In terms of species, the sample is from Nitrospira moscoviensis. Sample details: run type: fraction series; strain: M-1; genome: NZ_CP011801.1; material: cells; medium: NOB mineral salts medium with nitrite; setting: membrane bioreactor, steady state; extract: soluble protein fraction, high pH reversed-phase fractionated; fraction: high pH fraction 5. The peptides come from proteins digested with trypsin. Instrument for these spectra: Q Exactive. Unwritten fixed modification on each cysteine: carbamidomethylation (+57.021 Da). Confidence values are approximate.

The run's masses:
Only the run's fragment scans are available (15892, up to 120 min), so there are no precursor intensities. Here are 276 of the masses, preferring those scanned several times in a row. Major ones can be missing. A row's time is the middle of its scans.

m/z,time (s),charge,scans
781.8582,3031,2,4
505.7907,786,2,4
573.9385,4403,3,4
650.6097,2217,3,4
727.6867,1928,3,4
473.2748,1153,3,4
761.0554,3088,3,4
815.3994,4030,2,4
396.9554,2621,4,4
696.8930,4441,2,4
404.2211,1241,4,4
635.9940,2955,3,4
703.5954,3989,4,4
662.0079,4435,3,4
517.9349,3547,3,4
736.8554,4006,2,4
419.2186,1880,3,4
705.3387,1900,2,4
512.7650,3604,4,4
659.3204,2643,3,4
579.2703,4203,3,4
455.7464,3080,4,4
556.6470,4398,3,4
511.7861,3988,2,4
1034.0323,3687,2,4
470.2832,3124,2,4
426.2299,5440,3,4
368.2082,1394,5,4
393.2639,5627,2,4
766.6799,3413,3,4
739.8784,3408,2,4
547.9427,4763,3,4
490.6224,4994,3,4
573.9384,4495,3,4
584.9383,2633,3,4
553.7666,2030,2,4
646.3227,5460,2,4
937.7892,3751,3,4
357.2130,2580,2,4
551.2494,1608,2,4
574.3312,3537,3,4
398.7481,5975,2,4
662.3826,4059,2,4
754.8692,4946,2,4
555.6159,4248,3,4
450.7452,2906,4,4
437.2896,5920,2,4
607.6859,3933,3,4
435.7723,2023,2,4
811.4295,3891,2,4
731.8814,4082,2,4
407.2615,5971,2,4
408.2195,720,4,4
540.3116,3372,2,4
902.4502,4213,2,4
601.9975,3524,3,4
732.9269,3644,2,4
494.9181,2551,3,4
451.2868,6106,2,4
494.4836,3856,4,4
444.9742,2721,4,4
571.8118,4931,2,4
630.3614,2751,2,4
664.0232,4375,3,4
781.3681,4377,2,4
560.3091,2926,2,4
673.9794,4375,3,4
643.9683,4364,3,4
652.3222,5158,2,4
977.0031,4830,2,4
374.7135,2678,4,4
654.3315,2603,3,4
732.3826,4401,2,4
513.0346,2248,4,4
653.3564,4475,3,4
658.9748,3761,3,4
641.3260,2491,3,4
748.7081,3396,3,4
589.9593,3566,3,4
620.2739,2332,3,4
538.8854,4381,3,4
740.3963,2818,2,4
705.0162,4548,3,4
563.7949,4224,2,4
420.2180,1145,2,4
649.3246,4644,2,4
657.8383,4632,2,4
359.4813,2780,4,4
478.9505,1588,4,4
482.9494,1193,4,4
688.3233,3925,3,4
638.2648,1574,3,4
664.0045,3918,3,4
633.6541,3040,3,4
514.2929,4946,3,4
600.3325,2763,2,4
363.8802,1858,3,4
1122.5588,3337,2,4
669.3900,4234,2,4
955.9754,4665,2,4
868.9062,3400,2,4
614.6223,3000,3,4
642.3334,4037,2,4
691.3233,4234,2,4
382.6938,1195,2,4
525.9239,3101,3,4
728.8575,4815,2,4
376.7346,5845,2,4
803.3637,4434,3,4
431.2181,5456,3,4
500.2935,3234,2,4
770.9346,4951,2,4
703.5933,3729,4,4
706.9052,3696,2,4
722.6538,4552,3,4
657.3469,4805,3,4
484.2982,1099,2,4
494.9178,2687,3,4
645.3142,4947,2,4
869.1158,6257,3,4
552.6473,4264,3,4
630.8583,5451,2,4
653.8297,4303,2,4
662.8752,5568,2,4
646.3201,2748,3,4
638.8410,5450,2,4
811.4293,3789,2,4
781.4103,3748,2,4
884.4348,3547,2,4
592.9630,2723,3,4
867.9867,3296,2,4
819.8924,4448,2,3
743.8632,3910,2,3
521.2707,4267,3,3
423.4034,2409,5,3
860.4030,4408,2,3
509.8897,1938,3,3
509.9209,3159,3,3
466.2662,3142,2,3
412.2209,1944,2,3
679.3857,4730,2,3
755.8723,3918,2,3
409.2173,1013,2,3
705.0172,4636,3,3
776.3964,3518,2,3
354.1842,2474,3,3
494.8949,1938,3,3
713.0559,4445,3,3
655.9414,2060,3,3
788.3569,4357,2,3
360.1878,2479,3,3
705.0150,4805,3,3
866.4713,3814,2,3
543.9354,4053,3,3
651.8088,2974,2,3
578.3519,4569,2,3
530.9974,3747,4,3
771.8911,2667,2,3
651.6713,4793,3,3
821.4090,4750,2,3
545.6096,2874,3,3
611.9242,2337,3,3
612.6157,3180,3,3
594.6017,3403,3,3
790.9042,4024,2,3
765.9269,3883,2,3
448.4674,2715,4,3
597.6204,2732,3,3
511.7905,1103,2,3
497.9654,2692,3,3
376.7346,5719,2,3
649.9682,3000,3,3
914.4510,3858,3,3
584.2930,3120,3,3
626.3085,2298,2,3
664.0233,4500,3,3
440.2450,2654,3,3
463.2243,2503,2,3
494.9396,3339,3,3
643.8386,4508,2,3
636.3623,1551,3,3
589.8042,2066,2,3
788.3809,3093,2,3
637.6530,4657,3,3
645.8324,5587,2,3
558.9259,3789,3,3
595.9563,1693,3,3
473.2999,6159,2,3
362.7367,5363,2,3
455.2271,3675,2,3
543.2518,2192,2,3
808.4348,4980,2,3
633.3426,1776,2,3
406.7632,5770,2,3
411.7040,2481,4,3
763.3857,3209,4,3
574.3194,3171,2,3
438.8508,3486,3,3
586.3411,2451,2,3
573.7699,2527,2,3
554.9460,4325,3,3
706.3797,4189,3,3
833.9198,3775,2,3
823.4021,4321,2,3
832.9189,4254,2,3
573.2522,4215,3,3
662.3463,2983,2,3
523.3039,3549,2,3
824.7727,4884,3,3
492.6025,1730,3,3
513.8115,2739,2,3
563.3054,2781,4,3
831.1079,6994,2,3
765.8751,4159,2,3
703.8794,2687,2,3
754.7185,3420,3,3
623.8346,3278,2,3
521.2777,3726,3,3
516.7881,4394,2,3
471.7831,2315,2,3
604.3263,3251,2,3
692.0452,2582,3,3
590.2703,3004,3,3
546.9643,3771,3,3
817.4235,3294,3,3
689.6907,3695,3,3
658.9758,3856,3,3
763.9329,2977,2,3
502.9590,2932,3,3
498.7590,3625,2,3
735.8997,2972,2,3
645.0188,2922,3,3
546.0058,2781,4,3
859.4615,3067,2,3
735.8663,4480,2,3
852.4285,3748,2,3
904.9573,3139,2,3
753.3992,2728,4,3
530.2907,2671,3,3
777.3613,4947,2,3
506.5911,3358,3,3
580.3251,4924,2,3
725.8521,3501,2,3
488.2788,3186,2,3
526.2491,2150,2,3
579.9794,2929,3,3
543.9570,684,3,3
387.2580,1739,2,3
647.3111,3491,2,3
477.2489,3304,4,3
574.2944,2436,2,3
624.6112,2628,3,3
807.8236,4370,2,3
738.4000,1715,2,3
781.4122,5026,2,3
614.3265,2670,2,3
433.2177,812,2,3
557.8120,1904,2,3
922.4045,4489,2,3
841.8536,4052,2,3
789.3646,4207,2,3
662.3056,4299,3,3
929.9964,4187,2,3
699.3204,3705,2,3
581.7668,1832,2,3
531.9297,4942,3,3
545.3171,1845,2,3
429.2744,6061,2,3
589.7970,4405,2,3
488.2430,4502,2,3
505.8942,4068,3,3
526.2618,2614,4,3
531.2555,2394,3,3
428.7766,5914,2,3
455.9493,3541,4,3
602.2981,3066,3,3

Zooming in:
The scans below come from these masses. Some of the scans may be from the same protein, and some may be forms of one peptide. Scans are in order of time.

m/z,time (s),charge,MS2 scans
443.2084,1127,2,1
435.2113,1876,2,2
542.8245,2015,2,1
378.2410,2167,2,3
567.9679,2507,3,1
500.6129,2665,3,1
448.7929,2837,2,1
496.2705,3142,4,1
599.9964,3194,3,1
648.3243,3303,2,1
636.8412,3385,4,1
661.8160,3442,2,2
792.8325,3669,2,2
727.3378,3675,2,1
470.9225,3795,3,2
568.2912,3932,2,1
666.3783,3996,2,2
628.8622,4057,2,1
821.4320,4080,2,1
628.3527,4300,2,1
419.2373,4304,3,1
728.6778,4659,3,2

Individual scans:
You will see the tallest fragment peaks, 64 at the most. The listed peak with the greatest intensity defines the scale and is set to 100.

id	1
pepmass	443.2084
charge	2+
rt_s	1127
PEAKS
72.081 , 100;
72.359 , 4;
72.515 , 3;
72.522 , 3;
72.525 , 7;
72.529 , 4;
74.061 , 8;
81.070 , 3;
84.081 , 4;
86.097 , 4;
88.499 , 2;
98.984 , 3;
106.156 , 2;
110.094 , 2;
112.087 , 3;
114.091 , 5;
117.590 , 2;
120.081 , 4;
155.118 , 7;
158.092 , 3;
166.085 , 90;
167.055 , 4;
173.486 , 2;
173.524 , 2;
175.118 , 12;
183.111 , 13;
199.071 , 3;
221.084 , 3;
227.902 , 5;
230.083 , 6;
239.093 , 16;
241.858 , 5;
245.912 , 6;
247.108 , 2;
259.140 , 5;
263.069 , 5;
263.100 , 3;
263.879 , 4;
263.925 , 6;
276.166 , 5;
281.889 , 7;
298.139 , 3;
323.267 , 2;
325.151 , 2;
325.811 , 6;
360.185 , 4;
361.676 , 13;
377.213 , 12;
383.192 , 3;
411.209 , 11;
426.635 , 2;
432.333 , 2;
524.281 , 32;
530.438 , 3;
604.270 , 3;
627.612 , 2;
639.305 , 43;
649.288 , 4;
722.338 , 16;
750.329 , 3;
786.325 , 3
Proposed sequence: VM[Oxidation]DFTTR 0.99
From: Bacterioferritin (bfrA, A0A0K2G9N6)
Explained peaks: y1 +R = 175.118; y2 +T = 276.166; y3 +T = 377.213; y4 +F = 524.281; y5 +D = 639.305; b2 +VM[Oxidation] = 247.108; y1-NH3 = 158.092; y2-NH3 = 259.140; y3-NH3 = 360.185; y6-CH4SO = 722.338; b2-CH4SO = 183.111; b3-CH4SO = 298.139; prec-CH4SO^2 = 411.209; int M[Oxidation]D = 263.069; int DF = 263.100; Imm-V = 72.081; Imm-T = 74.061; Imm-R-NH3 = 112.087; Imm-F = 120.081

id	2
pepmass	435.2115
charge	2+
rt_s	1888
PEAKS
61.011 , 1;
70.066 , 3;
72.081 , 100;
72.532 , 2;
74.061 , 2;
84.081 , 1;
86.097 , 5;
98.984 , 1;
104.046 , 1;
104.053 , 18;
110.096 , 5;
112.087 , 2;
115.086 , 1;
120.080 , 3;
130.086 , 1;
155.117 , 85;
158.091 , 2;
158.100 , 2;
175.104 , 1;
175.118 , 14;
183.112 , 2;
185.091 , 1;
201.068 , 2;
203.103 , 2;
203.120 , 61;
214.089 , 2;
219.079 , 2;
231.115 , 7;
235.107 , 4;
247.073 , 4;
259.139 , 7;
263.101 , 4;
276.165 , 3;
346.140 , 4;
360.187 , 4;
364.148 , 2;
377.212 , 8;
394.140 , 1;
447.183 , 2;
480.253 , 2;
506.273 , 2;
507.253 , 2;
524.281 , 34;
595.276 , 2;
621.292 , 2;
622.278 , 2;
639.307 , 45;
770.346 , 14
Relative to scan 1, the neutral mass is about 15.99 Da lighter. The peaks in common include that scan's y1, y2, y3, y4 and y5. Moved by the same mass: that scan's b2 to 231.115.
Proposed sequence: VMDFTTR 0.99
From: Bacterioferritin (bfrA, A0A0K2G9N6)
Explained peaks: y1 +R = 175.118; y2 +T = 276.165; y3 +T = 377.212; y4 +F = 524.281; y5 +D = 639.307; y6 +M = 770.346; b2 +VM = 231.115; b3 +D = 346.140; y1-NH3 = 158.091; y2-NH3 = 259.139; y3-NH3 = 360.187; y4-H2O = 506.273; y4-NH3 = 507.253; y5-H2O = 621.292; y5-NH3 = 622.278; a2 = 203.120; int TT-H2O = 185.091; int TT = 203.103; int MD-CO = 219.079; int DF-CO = 235.107; int MD = 247.073; int DF = 263.101; int DFT = 364.148; int MDF = 394.140; Imm-V = 72.081; Imm-T = 74.061; Imm-M = 104.053; Imm-R-NH3 = 112.087; Imm-F = 120.080

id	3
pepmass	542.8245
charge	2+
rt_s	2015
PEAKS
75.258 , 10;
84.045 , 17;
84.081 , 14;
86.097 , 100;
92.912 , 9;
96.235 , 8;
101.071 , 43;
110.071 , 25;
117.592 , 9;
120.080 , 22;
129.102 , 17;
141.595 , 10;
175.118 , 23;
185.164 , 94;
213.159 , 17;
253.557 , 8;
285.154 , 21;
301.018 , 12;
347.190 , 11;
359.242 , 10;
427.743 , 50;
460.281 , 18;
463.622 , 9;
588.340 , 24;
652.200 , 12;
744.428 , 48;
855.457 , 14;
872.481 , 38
Proposed sequence: LVQGVQTLAR 0.99
From: Dihydrolipoyl dehydrogenase (lpd, A0A0K2GHL2)
Explained peaks: y1 +R = 175.118; y3 +LA = 359.242; y4 +T = 460.281; y5 +Q = 588.340; y7 +GV = 744.428; y8 +Q = 872.481; b2 +LV = 213.159; y8-NH3 = 855.457; y8-H2O^2 = 427.743; a2 = 185.164; int VQG = 285.154; Imm-Q-NH3 = 84.045; Imm-L/I = 86.097; Imm-Q = 101.071

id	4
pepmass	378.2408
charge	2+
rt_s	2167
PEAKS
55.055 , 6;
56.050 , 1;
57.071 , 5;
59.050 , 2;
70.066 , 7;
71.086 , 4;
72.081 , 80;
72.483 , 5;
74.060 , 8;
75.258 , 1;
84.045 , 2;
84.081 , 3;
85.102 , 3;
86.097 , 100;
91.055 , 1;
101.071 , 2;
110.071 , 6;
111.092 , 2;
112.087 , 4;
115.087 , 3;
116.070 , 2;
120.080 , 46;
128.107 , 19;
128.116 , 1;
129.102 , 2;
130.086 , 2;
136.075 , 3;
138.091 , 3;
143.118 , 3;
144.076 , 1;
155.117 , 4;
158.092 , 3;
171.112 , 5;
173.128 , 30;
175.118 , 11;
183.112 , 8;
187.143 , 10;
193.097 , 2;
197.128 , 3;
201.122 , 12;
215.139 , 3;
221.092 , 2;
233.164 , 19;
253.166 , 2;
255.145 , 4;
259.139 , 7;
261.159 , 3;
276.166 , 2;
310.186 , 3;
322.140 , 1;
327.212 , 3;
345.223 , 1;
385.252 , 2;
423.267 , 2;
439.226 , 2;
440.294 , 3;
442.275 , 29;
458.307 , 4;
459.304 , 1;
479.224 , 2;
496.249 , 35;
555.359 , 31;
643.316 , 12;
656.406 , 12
Proposed sequence: VTLGLRP 0.98
From: mRNA interferase (NITMOv2_3294, A0A0K2GGD1)
Explained peaks: y1 +P = 116.070; y3 +LR = 385.252; y4 +G = 442.275; y5 +L = 555.359; y6 +T = 656.406; b2 +VT = 201.122; y2-NH3 = 255.145; b2-H2O = 183.112; a2 = 173.128; int LG-CO = 143.118; int LG = 171.112; int TL-CO = 187.143; int TL-H2O = 197.128; int TL = 215.139; int GLR = 327.212; int LGLR = 440.294; Imm-P = 70.066; Imm-V = 72.081; Imm-T = 74.060; Imm-L/I = 86.097; Imm-R-NH3 = 112.087

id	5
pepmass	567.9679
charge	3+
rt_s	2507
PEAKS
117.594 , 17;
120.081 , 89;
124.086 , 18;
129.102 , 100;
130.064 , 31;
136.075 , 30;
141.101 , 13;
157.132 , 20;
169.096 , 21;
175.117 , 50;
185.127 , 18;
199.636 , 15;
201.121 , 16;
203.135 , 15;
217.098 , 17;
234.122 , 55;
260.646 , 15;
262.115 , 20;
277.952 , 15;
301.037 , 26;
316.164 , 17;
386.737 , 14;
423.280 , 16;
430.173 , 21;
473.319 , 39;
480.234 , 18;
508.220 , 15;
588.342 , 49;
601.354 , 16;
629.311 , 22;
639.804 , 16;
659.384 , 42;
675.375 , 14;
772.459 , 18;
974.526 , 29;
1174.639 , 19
Proposed sequence: KAPACTVSDLADGLKR 0.99
From: UDP-glucose 4-epimerase (capD, A0A0K2GG11)
Explained peaks: y1 +R = 175.117; y4 +GLK = 473.319; y5 +D = 588.342; y6 +A = 659.384; y7 +L = 772.459; y7^2 = 386.737; y9 +SD = 974.526; y11 +TV = 1174.639; b6 = 629.311; int PACT = 430.173

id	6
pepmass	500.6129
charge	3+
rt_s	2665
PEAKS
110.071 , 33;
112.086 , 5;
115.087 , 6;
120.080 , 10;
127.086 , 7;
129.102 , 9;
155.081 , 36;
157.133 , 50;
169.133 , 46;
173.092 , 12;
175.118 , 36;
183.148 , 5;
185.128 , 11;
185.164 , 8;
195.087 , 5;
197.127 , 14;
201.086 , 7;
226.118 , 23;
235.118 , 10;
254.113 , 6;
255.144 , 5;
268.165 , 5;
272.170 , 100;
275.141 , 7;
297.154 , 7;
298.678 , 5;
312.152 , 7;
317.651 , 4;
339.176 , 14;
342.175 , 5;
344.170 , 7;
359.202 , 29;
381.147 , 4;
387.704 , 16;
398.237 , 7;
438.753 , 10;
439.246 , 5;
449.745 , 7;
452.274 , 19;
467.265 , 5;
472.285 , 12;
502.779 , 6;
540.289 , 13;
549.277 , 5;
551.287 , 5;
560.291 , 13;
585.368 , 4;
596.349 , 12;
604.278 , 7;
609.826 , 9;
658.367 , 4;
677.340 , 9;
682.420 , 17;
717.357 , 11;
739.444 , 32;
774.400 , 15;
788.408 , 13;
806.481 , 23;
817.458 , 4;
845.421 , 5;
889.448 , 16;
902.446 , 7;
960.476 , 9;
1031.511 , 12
Proposed sequence: AIPVDAGHGPILPSR 0.98
From: Phosphate-binding protein (sphX, A0A0K2GJR8)
Explained peaks: y1 +R = 175.118; y3 +PS = 359.202; y4 +L = 472.285; y5 +I = 585.368; y6 +P = 682.420; y7 +G = 739.444; y8^2 +H = 438.753; y9^2 +G = 467.265; y10^2 +A = 502.779; y11^2 +D = 560.291; y12^2 +V = 609.826; b2 +AI = 185.128; y3-NH3 = 342.175; y11-H2O^2 = 551.287; a2 = 157.133; int GPI = 268.165; int PVD = 312.152; int DAGH = 381.147; Imm-H = 110.071; Imm-R-NH3 = 112.086

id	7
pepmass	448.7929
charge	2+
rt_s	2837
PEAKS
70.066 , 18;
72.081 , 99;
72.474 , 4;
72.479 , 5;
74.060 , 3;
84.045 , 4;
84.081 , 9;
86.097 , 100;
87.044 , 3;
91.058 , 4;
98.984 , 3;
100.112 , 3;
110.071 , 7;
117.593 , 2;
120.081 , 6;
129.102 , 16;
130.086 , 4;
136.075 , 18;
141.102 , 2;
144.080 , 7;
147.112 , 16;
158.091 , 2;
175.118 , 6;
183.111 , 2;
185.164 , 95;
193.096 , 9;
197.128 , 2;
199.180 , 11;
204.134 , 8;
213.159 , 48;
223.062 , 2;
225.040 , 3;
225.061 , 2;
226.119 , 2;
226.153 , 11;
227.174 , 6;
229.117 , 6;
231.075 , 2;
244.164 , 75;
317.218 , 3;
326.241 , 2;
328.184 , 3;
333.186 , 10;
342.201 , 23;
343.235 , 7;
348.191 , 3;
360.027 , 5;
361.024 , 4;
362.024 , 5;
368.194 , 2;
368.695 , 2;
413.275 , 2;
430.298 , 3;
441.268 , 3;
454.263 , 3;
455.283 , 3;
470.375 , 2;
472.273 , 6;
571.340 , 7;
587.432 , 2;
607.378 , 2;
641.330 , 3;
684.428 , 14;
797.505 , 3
Proposed sequence: VLLVEVPK 0.99
From: Putative Zn-dependent peptidase, M16 family (NITMOv2_4176, A0A0K2GHZ8)
Explained peaks: y1 +K = 147.112; y2 +P = 244.164; y3 +V = 343.235; y4 +E = 472.273; y5 +V = 571.340; y6 +L = 684.428; y7 +L = 797.505; b2 +VL = 213.159; b3 +L = 326.241; y1-H2O = 129.102; y1-NH3 = 130.086; y2-H2O = 226.153; y4-H2O = 454.263; a2 = 185.164; int VP = 197.128; int LL-CO = 199.180; int LL = 227.174; int VE = 229.117; int VEV = 328.184; int LVE = 342.201; int LVEV = 441.268; int LLVE = 455.283; Imm-P = 70.066; Imm-V = 72.081; Imm-E-H2O = 84.045; Imm-K-NH3 = 84.081; Imm-L/I = 86.097

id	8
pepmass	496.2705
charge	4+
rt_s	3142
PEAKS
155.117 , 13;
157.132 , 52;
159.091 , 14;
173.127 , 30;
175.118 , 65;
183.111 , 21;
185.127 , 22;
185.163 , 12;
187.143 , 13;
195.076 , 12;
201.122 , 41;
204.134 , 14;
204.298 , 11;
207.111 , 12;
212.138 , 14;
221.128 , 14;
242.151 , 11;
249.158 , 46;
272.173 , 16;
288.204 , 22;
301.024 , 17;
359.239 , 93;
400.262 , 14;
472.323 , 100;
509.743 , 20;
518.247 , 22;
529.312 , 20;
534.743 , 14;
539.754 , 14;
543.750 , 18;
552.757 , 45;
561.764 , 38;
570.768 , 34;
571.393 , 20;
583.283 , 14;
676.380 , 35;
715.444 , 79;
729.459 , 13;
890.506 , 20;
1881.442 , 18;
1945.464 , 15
Proposed sequence: EVEHRETATSIGTVLALR 0.90
From: Putative RND efflux system, membrane fusion protein (NITMOv2_0021, A0A0K2G6B4)
Explained peaks: y1 +R = 175.118; y2 +L = 288.204; y3 +A = 359.239; y4 +L = 472.323; y5 +V = 571.393; y7 +GT = 729.459; b10^2 = 570.768; b9-H2O^2 = 518.247; b10-H2O^2 = 561.764; a2 = 201.122

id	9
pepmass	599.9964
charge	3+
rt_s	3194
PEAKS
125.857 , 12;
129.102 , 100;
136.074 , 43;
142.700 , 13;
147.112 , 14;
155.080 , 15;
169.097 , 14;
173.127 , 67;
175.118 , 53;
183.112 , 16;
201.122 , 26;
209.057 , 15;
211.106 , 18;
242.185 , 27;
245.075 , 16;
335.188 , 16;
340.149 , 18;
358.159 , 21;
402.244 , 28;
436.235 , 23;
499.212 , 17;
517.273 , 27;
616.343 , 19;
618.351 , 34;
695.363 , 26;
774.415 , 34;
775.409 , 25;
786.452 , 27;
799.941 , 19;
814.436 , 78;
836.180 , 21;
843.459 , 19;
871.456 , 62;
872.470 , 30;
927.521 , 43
Proposed sequence: SITLRNELPGTVDQVR 0.99
From: Putative RND efflux system, membrane fusion protein (NITMOv2_0021, A0A0K2G6B4)
Explained peaks: y1 +R = 175.118; y3 +QV = 402.244; y4 +D = 517.273; y5 +V = 616.343; y7 +GT = 774.415; y8 +P = 871.456; y8^2 = 436.235; b2 +SI = 201.122; b7 = 814.436; b8 +L = 927.521; b2-H2O = 183.112; a2 = 173.127; int PG = 155.080

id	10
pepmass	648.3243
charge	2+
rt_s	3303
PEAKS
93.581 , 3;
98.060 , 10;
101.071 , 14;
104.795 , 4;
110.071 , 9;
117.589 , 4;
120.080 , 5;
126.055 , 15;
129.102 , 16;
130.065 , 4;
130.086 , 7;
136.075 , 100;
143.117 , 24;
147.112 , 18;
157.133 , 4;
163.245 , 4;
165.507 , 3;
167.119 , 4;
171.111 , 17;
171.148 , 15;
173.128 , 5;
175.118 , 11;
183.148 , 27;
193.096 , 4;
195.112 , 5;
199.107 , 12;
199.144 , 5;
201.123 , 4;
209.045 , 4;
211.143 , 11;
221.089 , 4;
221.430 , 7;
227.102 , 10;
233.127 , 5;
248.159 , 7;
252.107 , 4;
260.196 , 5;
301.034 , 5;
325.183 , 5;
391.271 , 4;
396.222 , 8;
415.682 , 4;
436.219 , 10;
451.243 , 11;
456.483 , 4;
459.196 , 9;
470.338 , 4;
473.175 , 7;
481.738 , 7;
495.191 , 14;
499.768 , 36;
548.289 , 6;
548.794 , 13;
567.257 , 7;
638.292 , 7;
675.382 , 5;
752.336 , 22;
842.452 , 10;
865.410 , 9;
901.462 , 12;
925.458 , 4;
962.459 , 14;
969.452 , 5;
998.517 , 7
Proposed sequence: AVYPINAMGMTK 0.99
From: UDP-glucose 4-epimerase (capD, A0A0K2GG11)
Explained peaks: y1 +K = 147.112; y2 +T = 248.159; y4 +GM = 436.219; y5 +M = 567.257; y6 +A = 638.292; y7 +N = 752.336; y8 +I = 865.410; y9 +P = 962.459; y9^2 = 481.738; b2 +AV = 171.111; y1-H2O = 129.102; y1-NH3 = 130.086; a2 = 143.117; int PIN = 325.183; int PINA = 396.222; Imm-Y = 136.075

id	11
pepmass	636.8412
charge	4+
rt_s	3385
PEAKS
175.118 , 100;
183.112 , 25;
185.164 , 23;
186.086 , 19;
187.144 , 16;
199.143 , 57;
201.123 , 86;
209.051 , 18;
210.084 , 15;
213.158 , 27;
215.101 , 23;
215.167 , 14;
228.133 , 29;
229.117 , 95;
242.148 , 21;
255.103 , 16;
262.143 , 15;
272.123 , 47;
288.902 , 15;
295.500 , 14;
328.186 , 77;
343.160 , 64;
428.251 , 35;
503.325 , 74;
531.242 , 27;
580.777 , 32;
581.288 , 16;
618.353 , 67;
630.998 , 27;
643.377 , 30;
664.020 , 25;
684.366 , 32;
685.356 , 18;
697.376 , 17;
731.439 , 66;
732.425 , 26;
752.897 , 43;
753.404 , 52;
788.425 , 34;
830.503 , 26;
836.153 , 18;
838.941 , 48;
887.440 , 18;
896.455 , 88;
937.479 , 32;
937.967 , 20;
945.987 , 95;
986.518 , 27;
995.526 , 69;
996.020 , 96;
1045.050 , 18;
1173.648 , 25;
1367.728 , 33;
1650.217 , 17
Proposed sequence: AGVDLVVVDTAHGHSQQVLDTVKR 0.99
From: Inosine-5'-monophosphate dehydrogenase (guaB, A0A0K2G9X3)
Explained peaks: y1 +R = 175.118; y4 +TVK = 503.325; y5 +D = 618.353; y6 +L = 731.439; y7 +V = 830.503; y10 +SQQ = 1173.648; y12 +GH = 1367.728; y12^2 = 684.366; y13^2 +H = 752.897; y14^2 +A = 788.425; y15^2 +T = 838.941; y16^2 +D = 896.455; y17^2 +V = 945.987; y17^3 = 630.998; y18^2 +V = 995.526; y18^3 = 664.020; y19^2 +V = 1045.050; b3 +AGV = 228.133; b4 +D = 343.160; y16-H2O^2 = 887.440; y17-NH3^2 = 937.479; y18-H2O^2 = 986.518; int TV-H2O = 183.112; int LV-CO = 185.164; int VV = 199.143; int TV = 201.123; int LV = 213.158; int VD = 215.101; int DL = 229.117; int GVD = 272.123; int VDL = 328.186; y13^2 iso1 = 753.404; y18^2 iso1 = 996.020

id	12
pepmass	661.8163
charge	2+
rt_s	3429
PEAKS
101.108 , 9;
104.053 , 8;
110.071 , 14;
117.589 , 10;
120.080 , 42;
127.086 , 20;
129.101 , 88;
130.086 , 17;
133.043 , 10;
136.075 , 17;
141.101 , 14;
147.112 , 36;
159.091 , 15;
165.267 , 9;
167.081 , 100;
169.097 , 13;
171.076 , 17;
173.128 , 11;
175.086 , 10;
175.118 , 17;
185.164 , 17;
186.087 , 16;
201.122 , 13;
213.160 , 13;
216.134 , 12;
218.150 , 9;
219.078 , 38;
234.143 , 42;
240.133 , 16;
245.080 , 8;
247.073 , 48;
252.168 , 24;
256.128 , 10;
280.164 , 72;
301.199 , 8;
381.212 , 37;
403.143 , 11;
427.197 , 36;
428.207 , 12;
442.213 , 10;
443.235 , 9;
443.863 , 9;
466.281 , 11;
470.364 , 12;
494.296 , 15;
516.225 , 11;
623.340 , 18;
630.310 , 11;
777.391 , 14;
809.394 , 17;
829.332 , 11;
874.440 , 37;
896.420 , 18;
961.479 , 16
Proposed sequence: not identified

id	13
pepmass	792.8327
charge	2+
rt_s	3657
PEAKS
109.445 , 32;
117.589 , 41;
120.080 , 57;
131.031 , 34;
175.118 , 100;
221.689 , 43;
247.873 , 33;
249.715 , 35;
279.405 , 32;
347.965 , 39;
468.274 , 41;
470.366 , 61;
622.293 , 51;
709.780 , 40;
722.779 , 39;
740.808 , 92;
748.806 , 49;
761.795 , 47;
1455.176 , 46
Proposed sequence: unidentified

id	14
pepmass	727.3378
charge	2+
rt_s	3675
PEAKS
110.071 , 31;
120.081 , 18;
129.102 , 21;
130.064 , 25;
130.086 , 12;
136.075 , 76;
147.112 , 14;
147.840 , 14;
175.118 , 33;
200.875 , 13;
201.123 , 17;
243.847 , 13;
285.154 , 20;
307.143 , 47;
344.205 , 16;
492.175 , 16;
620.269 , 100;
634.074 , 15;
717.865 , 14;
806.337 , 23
Proposed sequence: LSYGVQWPTDCK 0.90
From: Signal peptidase I (lepB, A0A0K2GFH6)
Explained peaks: y1 +K = 147.112; y2 +C = 307.143; y5 +PTD = 620.269; b2 +LS = 201.123; y1-H2O = 129.102; y1-NH3 = 130.086; int GVQ = 285.154; Imm-Y = 136.075

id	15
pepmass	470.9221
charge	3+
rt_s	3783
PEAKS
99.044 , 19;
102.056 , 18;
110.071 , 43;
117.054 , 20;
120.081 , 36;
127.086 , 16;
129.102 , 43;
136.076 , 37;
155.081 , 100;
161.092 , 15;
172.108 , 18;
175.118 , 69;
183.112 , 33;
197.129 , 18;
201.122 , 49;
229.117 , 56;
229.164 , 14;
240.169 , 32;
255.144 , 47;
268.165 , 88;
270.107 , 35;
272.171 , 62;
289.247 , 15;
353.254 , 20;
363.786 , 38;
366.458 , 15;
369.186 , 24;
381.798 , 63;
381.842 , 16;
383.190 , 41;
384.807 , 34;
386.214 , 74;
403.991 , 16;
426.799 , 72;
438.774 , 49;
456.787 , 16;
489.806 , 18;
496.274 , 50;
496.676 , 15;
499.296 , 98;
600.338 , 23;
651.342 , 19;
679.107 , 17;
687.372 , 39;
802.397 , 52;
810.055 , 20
Proposed sequence: IDPGIIDSTINPR 0.99
From: Signal peptidase I (lepB, A0A0K2GFH6)
Explained peaks: y1 +R = 175.118; y2 +P = 272.171; y3 +N = 386.214; y4 +I = 499.296; y5 +T = 600.338; y6 +S = 687.372; y7 +D = 802.397; b2 +ID = 229.117; b4 +PG = 383.190; b5 +I = 496.274; y2-NH3 = 255.144; y3-NH3 = 369.186; a2 = 201.122; int PGI = 268.165; int DPG = 270.107

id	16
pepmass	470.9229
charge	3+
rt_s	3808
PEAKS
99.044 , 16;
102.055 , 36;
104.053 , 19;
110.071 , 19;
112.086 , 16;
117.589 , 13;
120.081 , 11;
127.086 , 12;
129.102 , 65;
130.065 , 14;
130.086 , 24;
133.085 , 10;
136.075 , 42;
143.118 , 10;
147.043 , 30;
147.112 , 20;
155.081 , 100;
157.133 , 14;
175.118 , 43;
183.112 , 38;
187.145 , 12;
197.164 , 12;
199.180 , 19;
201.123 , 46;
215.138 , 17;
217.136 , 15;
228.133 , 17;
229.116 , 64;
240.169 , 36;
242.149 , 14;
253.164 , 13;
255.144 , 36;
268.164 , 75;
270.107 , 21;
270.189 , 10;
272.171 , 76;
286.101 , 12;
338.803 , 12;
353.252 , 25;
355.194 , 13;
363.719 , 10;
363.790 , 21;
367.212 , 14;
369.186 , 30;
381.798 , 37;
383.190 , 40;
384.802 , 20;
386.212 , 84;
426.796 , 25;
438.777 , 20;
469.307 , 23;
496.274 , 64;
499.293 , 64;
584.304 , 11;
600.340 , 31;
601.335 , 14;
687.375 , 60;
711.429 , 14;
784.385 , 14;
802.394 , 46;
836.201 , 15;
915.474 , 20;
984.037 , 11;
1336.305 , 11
Same precursor as scan 15 and at about the same time. Shared peaks include that scan's b5, y1, y2, y3, y4, y5, y6 and y7.
Proposed sequence: IDPGIIDSTINPR 0.99
From: Signal peptidase I (lepB, A0A0K2GFH6)
Explained peaks: y1 +R = 175.118; y2 +P = 272.171; y3 +N = 386.212; y4 +I = 499.293; y5 +T = 600.340; y6 +S = 687.375; y7 +D = 802.394; y8 +I = 915.474; b2 +ID = 229.116; b4 +PG = 383.190; b5 +I = 496.274; y2-NH3 = 255.144; y3-NH3 = 369.186; y7-H2O = 784.385; a2 = 201.123; a4 = 355.194; int PG-CO = 127.086; int PG = 155.081; int TI-CO = 187.145; int TI = 215.138; int IN = 228.133; int PGI = 268.164; int DPG = 270.107; Imm-R-NH3 = 112.086

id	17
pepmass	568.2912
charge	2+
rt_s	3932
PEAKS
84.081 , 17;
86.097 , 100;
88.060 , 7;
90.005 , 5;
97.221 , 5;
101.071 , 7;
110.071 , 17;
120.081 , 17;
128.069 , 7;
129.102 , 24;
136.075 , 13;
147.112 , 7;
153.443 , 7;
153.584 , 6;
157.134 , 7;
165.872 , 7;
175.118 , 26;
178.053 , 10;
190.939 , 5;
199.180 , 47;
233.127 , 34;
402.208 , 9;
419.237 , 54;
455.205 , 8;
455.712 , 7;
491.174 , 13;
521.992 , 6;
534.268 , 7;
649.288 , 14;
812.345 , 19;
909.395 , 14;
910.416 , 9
Proposed sequence: LIPYDDPFR 0.99
From: Glycosyltransferase RgtA/B/C/D-like domain-containing protein (NITMOv2_3375, A0A0K2GGM0)
Explained peaks: y1 +R = 175.118; y3 +PF = 419.237; y4 +D = 534.268; y5 +D = 649.288; y6 +Y = 812.345; y7 +P = 909.395; y7^2 = 455.205; y3-NH3 = 402.208; a2 = 199.180; int PYDD = 491.174; Imm-L/I = 86.097; Imm-F = 120.081; Imm-Y = 136.075

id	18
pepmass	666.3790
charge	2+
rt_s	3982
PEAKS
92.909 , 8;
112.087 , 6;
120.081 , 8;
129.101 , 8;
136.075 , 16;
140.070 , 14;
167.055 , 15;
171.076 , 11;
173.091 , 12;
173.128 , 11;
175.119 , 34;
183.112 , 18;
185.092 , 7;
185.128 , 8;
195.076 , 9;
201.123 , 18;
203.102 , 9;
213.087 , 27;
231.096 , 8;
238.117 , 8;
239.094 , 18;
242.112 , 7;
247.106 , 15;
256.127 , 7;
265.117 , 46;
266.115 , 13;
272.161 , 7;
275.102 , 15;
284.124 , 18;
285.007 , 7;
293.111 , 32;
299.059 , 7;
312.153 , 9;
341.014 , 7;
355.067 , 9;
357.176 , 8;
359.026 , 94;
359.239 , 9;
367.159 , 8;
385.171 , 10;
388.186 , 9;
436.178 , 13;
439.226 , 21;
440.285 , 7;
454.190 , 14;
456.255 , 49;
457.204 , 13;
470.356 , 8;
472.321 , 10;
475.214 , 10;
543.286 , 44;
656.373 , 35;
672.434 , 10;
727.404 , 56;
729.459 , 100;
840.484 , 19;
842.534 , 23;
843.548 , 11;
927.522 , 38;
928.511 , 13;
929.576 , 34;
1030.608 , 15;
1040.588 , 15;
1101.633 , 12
Relative to scan 8, this peptide measures about 650.31 Da lighter. The peaks in common include scan 8's y1, y3, y4 and y7.
Proposed sequence: ETATSIGTVLALR 0.99
From: Putative RND efflux system, membrane fusion protein (NITMOv2_0021, A0A0K2G6B4)
Explained peaks: y1 +R = 175.119; y3 +AL = 359.239; y4 +L = 472.321; y6 +TV = 672.434; y7 +G = 729.459; y8 +I = 842.534; y9 +S = 929.576; y10 +T = 1030.608; y11 +A = 1101.633; b2 +ET = 231.096; b2-H2O = 213.087; b3-H2O = 284.124; b4-H2O = 385.171; a2 = 203.102; int IGT = 272.161; Imm-R-NH3 = 112.087
Probably co-isolated: EYLSLALSPPRS (2+, m/z 666.86): b2 = 293.111; y4 = 456.255; y5 = 543.286; y7 = 727.404; y8 = 840.484; y9 = 927.522

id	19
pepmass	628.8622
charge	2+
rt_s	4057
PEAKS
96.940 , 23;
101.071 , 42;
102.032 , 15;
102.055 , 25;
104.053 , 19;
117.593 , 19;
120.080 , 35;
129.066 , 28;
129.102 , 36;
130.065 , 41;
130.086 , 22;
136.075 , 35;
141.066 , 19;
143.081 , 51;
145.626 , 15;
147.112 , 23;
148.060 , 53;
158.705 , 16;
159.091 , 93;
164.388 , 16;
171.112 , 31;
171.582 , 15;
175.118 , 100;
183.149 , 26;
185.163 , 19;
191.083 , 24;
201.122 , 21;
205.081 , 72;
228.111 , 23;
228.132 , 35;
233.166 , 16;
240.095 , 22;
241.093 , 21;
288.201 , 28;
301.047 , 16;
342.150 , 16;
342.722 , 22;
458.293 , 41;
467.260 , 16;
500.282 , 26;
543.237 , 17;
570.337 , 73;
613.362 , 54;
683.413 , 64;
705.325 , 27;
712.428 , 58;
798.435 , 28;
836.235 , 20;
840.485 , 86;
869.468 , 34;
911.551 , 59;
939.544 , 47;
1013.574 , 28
Proposed sequence: TRELIVQVLGE 0.99
From: YjbQ family protein (NITMOv2_0798, A0A0K2G8E6)
Explained peaks: y1 +E = 148.060; y2 +G = 205.081; b4 = 500.282; b5 +I = 613.362; b6 +V = 712.428; b7 +Q = 840.485; b8 +V = 939.544; Imm-Q = 101.071; Imm-E = 102.055

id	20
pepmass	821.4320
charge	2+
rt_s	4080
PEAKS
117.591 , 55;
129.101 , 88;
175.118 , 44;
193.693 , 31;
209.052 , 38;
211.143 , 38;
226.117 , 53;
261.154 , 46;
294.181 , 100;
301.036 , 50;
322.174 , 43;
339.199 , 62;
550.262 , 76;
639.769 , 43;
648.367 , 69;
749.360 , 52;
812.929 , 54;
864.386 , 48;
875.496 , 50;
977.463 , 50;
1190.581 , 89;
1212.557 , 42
Proposed sequence: QPILNVLDAQTGMNK 0.99
From: Putative monohem cytochrome c (NITMOv2_3641, A0A0K2GGE8)
Explained peaks: y2 +NK = 261.154; y5 +TGM = 550.262; y7 +AQ = 749.360; y8 +D = 864.386; y9 +L = 977.463; y11 +NV = 1190.581; b2 +QP = 226.117; b3 +I = 339.199; y1-H2O = 129.101; b3-NH3 = 322.174; b6-NH3 = 648.367; b8-H2O = 875.496; prec-NH3^2 = 812.929; int PI = 211.143

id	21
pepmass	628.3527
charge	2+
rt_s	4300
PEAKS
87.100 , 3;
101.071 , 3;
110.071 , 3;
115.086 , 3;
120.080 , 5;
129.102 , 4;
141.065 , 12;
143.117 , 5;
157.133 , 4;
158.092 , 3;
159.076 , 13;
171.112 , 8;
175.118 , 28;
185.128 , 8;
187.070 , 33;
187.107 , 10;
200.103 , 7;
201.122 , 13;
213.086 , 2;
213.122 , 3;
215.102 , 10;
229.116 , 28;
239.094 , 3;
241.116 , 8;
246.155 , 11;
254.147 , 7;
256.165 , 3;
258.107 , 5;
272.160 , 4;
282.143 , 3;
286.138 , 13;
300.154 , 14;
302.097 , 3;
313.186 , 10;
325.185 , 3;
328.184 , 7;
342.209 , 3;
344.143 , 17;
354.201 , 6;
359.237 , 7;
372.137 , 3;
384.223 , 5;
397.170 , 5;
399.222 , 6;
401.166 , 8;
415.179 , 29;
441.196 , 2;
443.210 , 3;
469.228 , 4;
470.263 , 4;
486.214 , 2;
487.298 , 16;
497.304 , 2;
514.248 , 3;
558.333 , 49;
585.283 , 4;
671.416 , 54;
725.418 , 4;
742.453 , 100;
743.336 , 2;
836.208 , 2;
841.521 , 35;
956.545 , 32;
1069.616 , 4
Proposed sequence: ADLDVALAQIAR 0.99
From: Putative RND efflux system, membrane fusion protein (NITMOv2_0021, A0A0K2G6B4)
Explained peaks: y1 +R = 175.118; y2 +A = 246.155; y3 +I = 359.237; y4 +Q = 487.298; y5 +A = 558.333; y6 +L = 671.416; y7 +A = 742.453; y8 +V = 841.521; y9 +D = 956.545; b2 +AD = 187.070; b3 +L = 300.154; b4 +D = 415.179; b5 +V = 514.248; b6 +A = 585.283; y1-NH3 = 158.092; y3-NH3 = 342.209; b3-H2O = 282.143; b4-H2O = 397.170; a2 = 159.076; a3 = 272.160; int VA-CO = 143.117; int AL-CO = 157.133; int VA = 171.112; int AL = 185.128; int DV-CO = 187.107; int AQ = 200.103; int DL-CO = 201.122; int DV = 215.102; int DL = 229.116; int ALA = 256.165; int DVA = 286.138; int LAQ = 313.186; int LDV = 328.184; int DLD = 344.143; int ALAQ = 384.223; int LDVA = 399.222; int DLDV = 443.210; Imm-Q = 101.071

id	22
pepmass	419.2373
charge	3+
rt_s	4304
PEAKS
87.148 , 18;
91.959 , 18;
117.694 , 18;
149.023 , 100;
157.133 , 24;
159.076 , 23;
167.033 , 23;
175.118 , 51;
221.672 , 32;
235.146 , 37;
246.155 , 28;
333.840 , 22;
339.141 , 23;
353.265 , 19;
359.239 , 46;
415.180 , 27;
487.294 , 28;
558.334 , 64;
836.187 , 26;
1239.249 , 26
The same neutral mass as scan 21, in a different charge state and at about the same time. The peaks in common include scan 21's b4, y1, y2, y3, y4 and y5.
Proposed sequence: ADLDVALAQIAR 0.99
From: Putative RND efflux system, membrane fusion protein (NITMOv2_0021, A0A0K2G6B4)
Explained peaks: y1 +R = 175.118; y2 +A = 246.155; y3 +I = 359.239; y4 +Q = 487.294; y5 +A = 558.334; b4 = 415.180; a2 = 159.076

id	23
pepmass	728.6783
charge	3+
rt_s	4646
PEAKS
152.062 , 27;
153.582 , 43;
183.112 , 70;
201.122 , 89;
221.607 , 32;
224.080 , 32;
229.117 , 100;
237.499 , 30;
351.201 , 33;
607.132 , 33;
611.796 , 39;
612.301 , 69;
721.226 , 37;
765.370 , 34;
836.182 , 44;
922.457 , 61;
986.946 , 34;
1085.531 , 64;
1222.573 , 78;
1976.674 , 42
Proposed sequence: LDSGEDVFVHYSALQGDGFK 0.90
From: DNA-binding transcriptional repressor (cspE, A0A0K2GBE9)
Explained peaks: y3 +GFK = 351.201; y9 = 922.457; y10 +Y = 1085.531; y11 +H = 1222.573; y11^2 = 611.796; b2 +LD = 229.117; a2 = 201.122

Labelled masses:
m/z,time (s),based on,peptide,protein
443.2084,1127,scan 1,VM[Oxidation]DFTTR,bfrA
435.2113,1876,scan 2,VMDFTTR,bfrA
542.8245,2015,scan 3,LVQGVQTLAR,lpd
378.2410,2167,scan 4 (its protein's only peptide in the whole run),VTLGLRP,mRNA interferase (A0A0K2GGD1) (rests on one peptide)
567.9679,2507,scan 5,KAPACTVSDLADGLKR,capD
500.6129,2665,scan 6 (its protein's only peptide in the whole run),AIPVDAGHGPILPSR,sphX (rests on one peptide)
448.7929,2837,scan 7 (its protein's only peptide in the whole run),VLLVEVPK,"Putative Zn-dependent peptidase, M16 family (A0A0K2GHZ8) (rests on one peptide)"
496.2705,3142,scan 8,EVEHRETATSIGTVLALR,"Putative RND efflux system, membrane fusion protein (A0A0K2G6B4)"
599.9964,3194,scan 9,SITLRNELPGTVDQVR,"Putative RND efflux system, membrane fusion protein (A0A0K2G6B4)"
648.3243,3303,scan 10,AVYPINAMGMTK,capD
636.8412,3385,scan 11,AGVDLVVVDTAHGHSQQVLDTVKR,guaB
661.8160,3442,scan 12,no label,-
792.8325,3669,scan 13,no label,-
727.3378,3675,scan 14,LSYGVQWPTDCK,lepB
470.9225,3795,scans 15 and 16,IDPGIIDSTINPR,lepB
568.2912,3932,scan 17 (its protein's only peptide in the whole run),LIPYDDPFR,Glycosyltransferase RgtA/B/C/D-like domain-containing protein (A0A0K2GGM0) (rests on one peptide)
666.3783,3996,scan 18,ETATSIGTVLALR,"Putative RND efflux system, membrane fusion protein (A0A0K2G6B4)"
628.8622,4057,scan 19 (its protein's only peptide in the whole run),TRELIVQVLGE,YjbQ family protein (A0A0K2G8E6) (rests on one peptide)
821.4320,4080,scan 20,QPILNVLDAQTGMNK,Putative monohem cytochrome c (A0A0K2GGE8)
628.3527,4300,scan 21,ADLDVALAQIAR,"Putative RND efflux system, membrane fusion protein (A0A0K2G6B4)"
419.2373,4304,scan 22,ADLDVALAQIAR,"Putative RND efflux system, membrane fusion protein (A0A0K2G6B4)"
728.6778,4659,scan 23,LDSGEDVFVHYSALQGDGFK,cspE

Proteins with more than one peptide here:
- Scans 5 and 10: 2 peptides of UDP-glucose 4-epimerase (capD, A0A0K2GG11). These scans cover residues 130-141 and 228-243 of its 341 residues.
- Scans 8, 9, 18, 21 and 22: 4 peptides of Putative RND efflux system, membrane fusion protein (NITMOv2_0021, A0A0K2G6B4). These scans cover residues 55-88 and 149-160 of its 375 residues.
- Scans 14, 15 and 16: 2 peptides of Signal peptidase I (lepB, A0A0K2GFH6). These scans cover residues 87-98 and 173-185 of its 253 residues.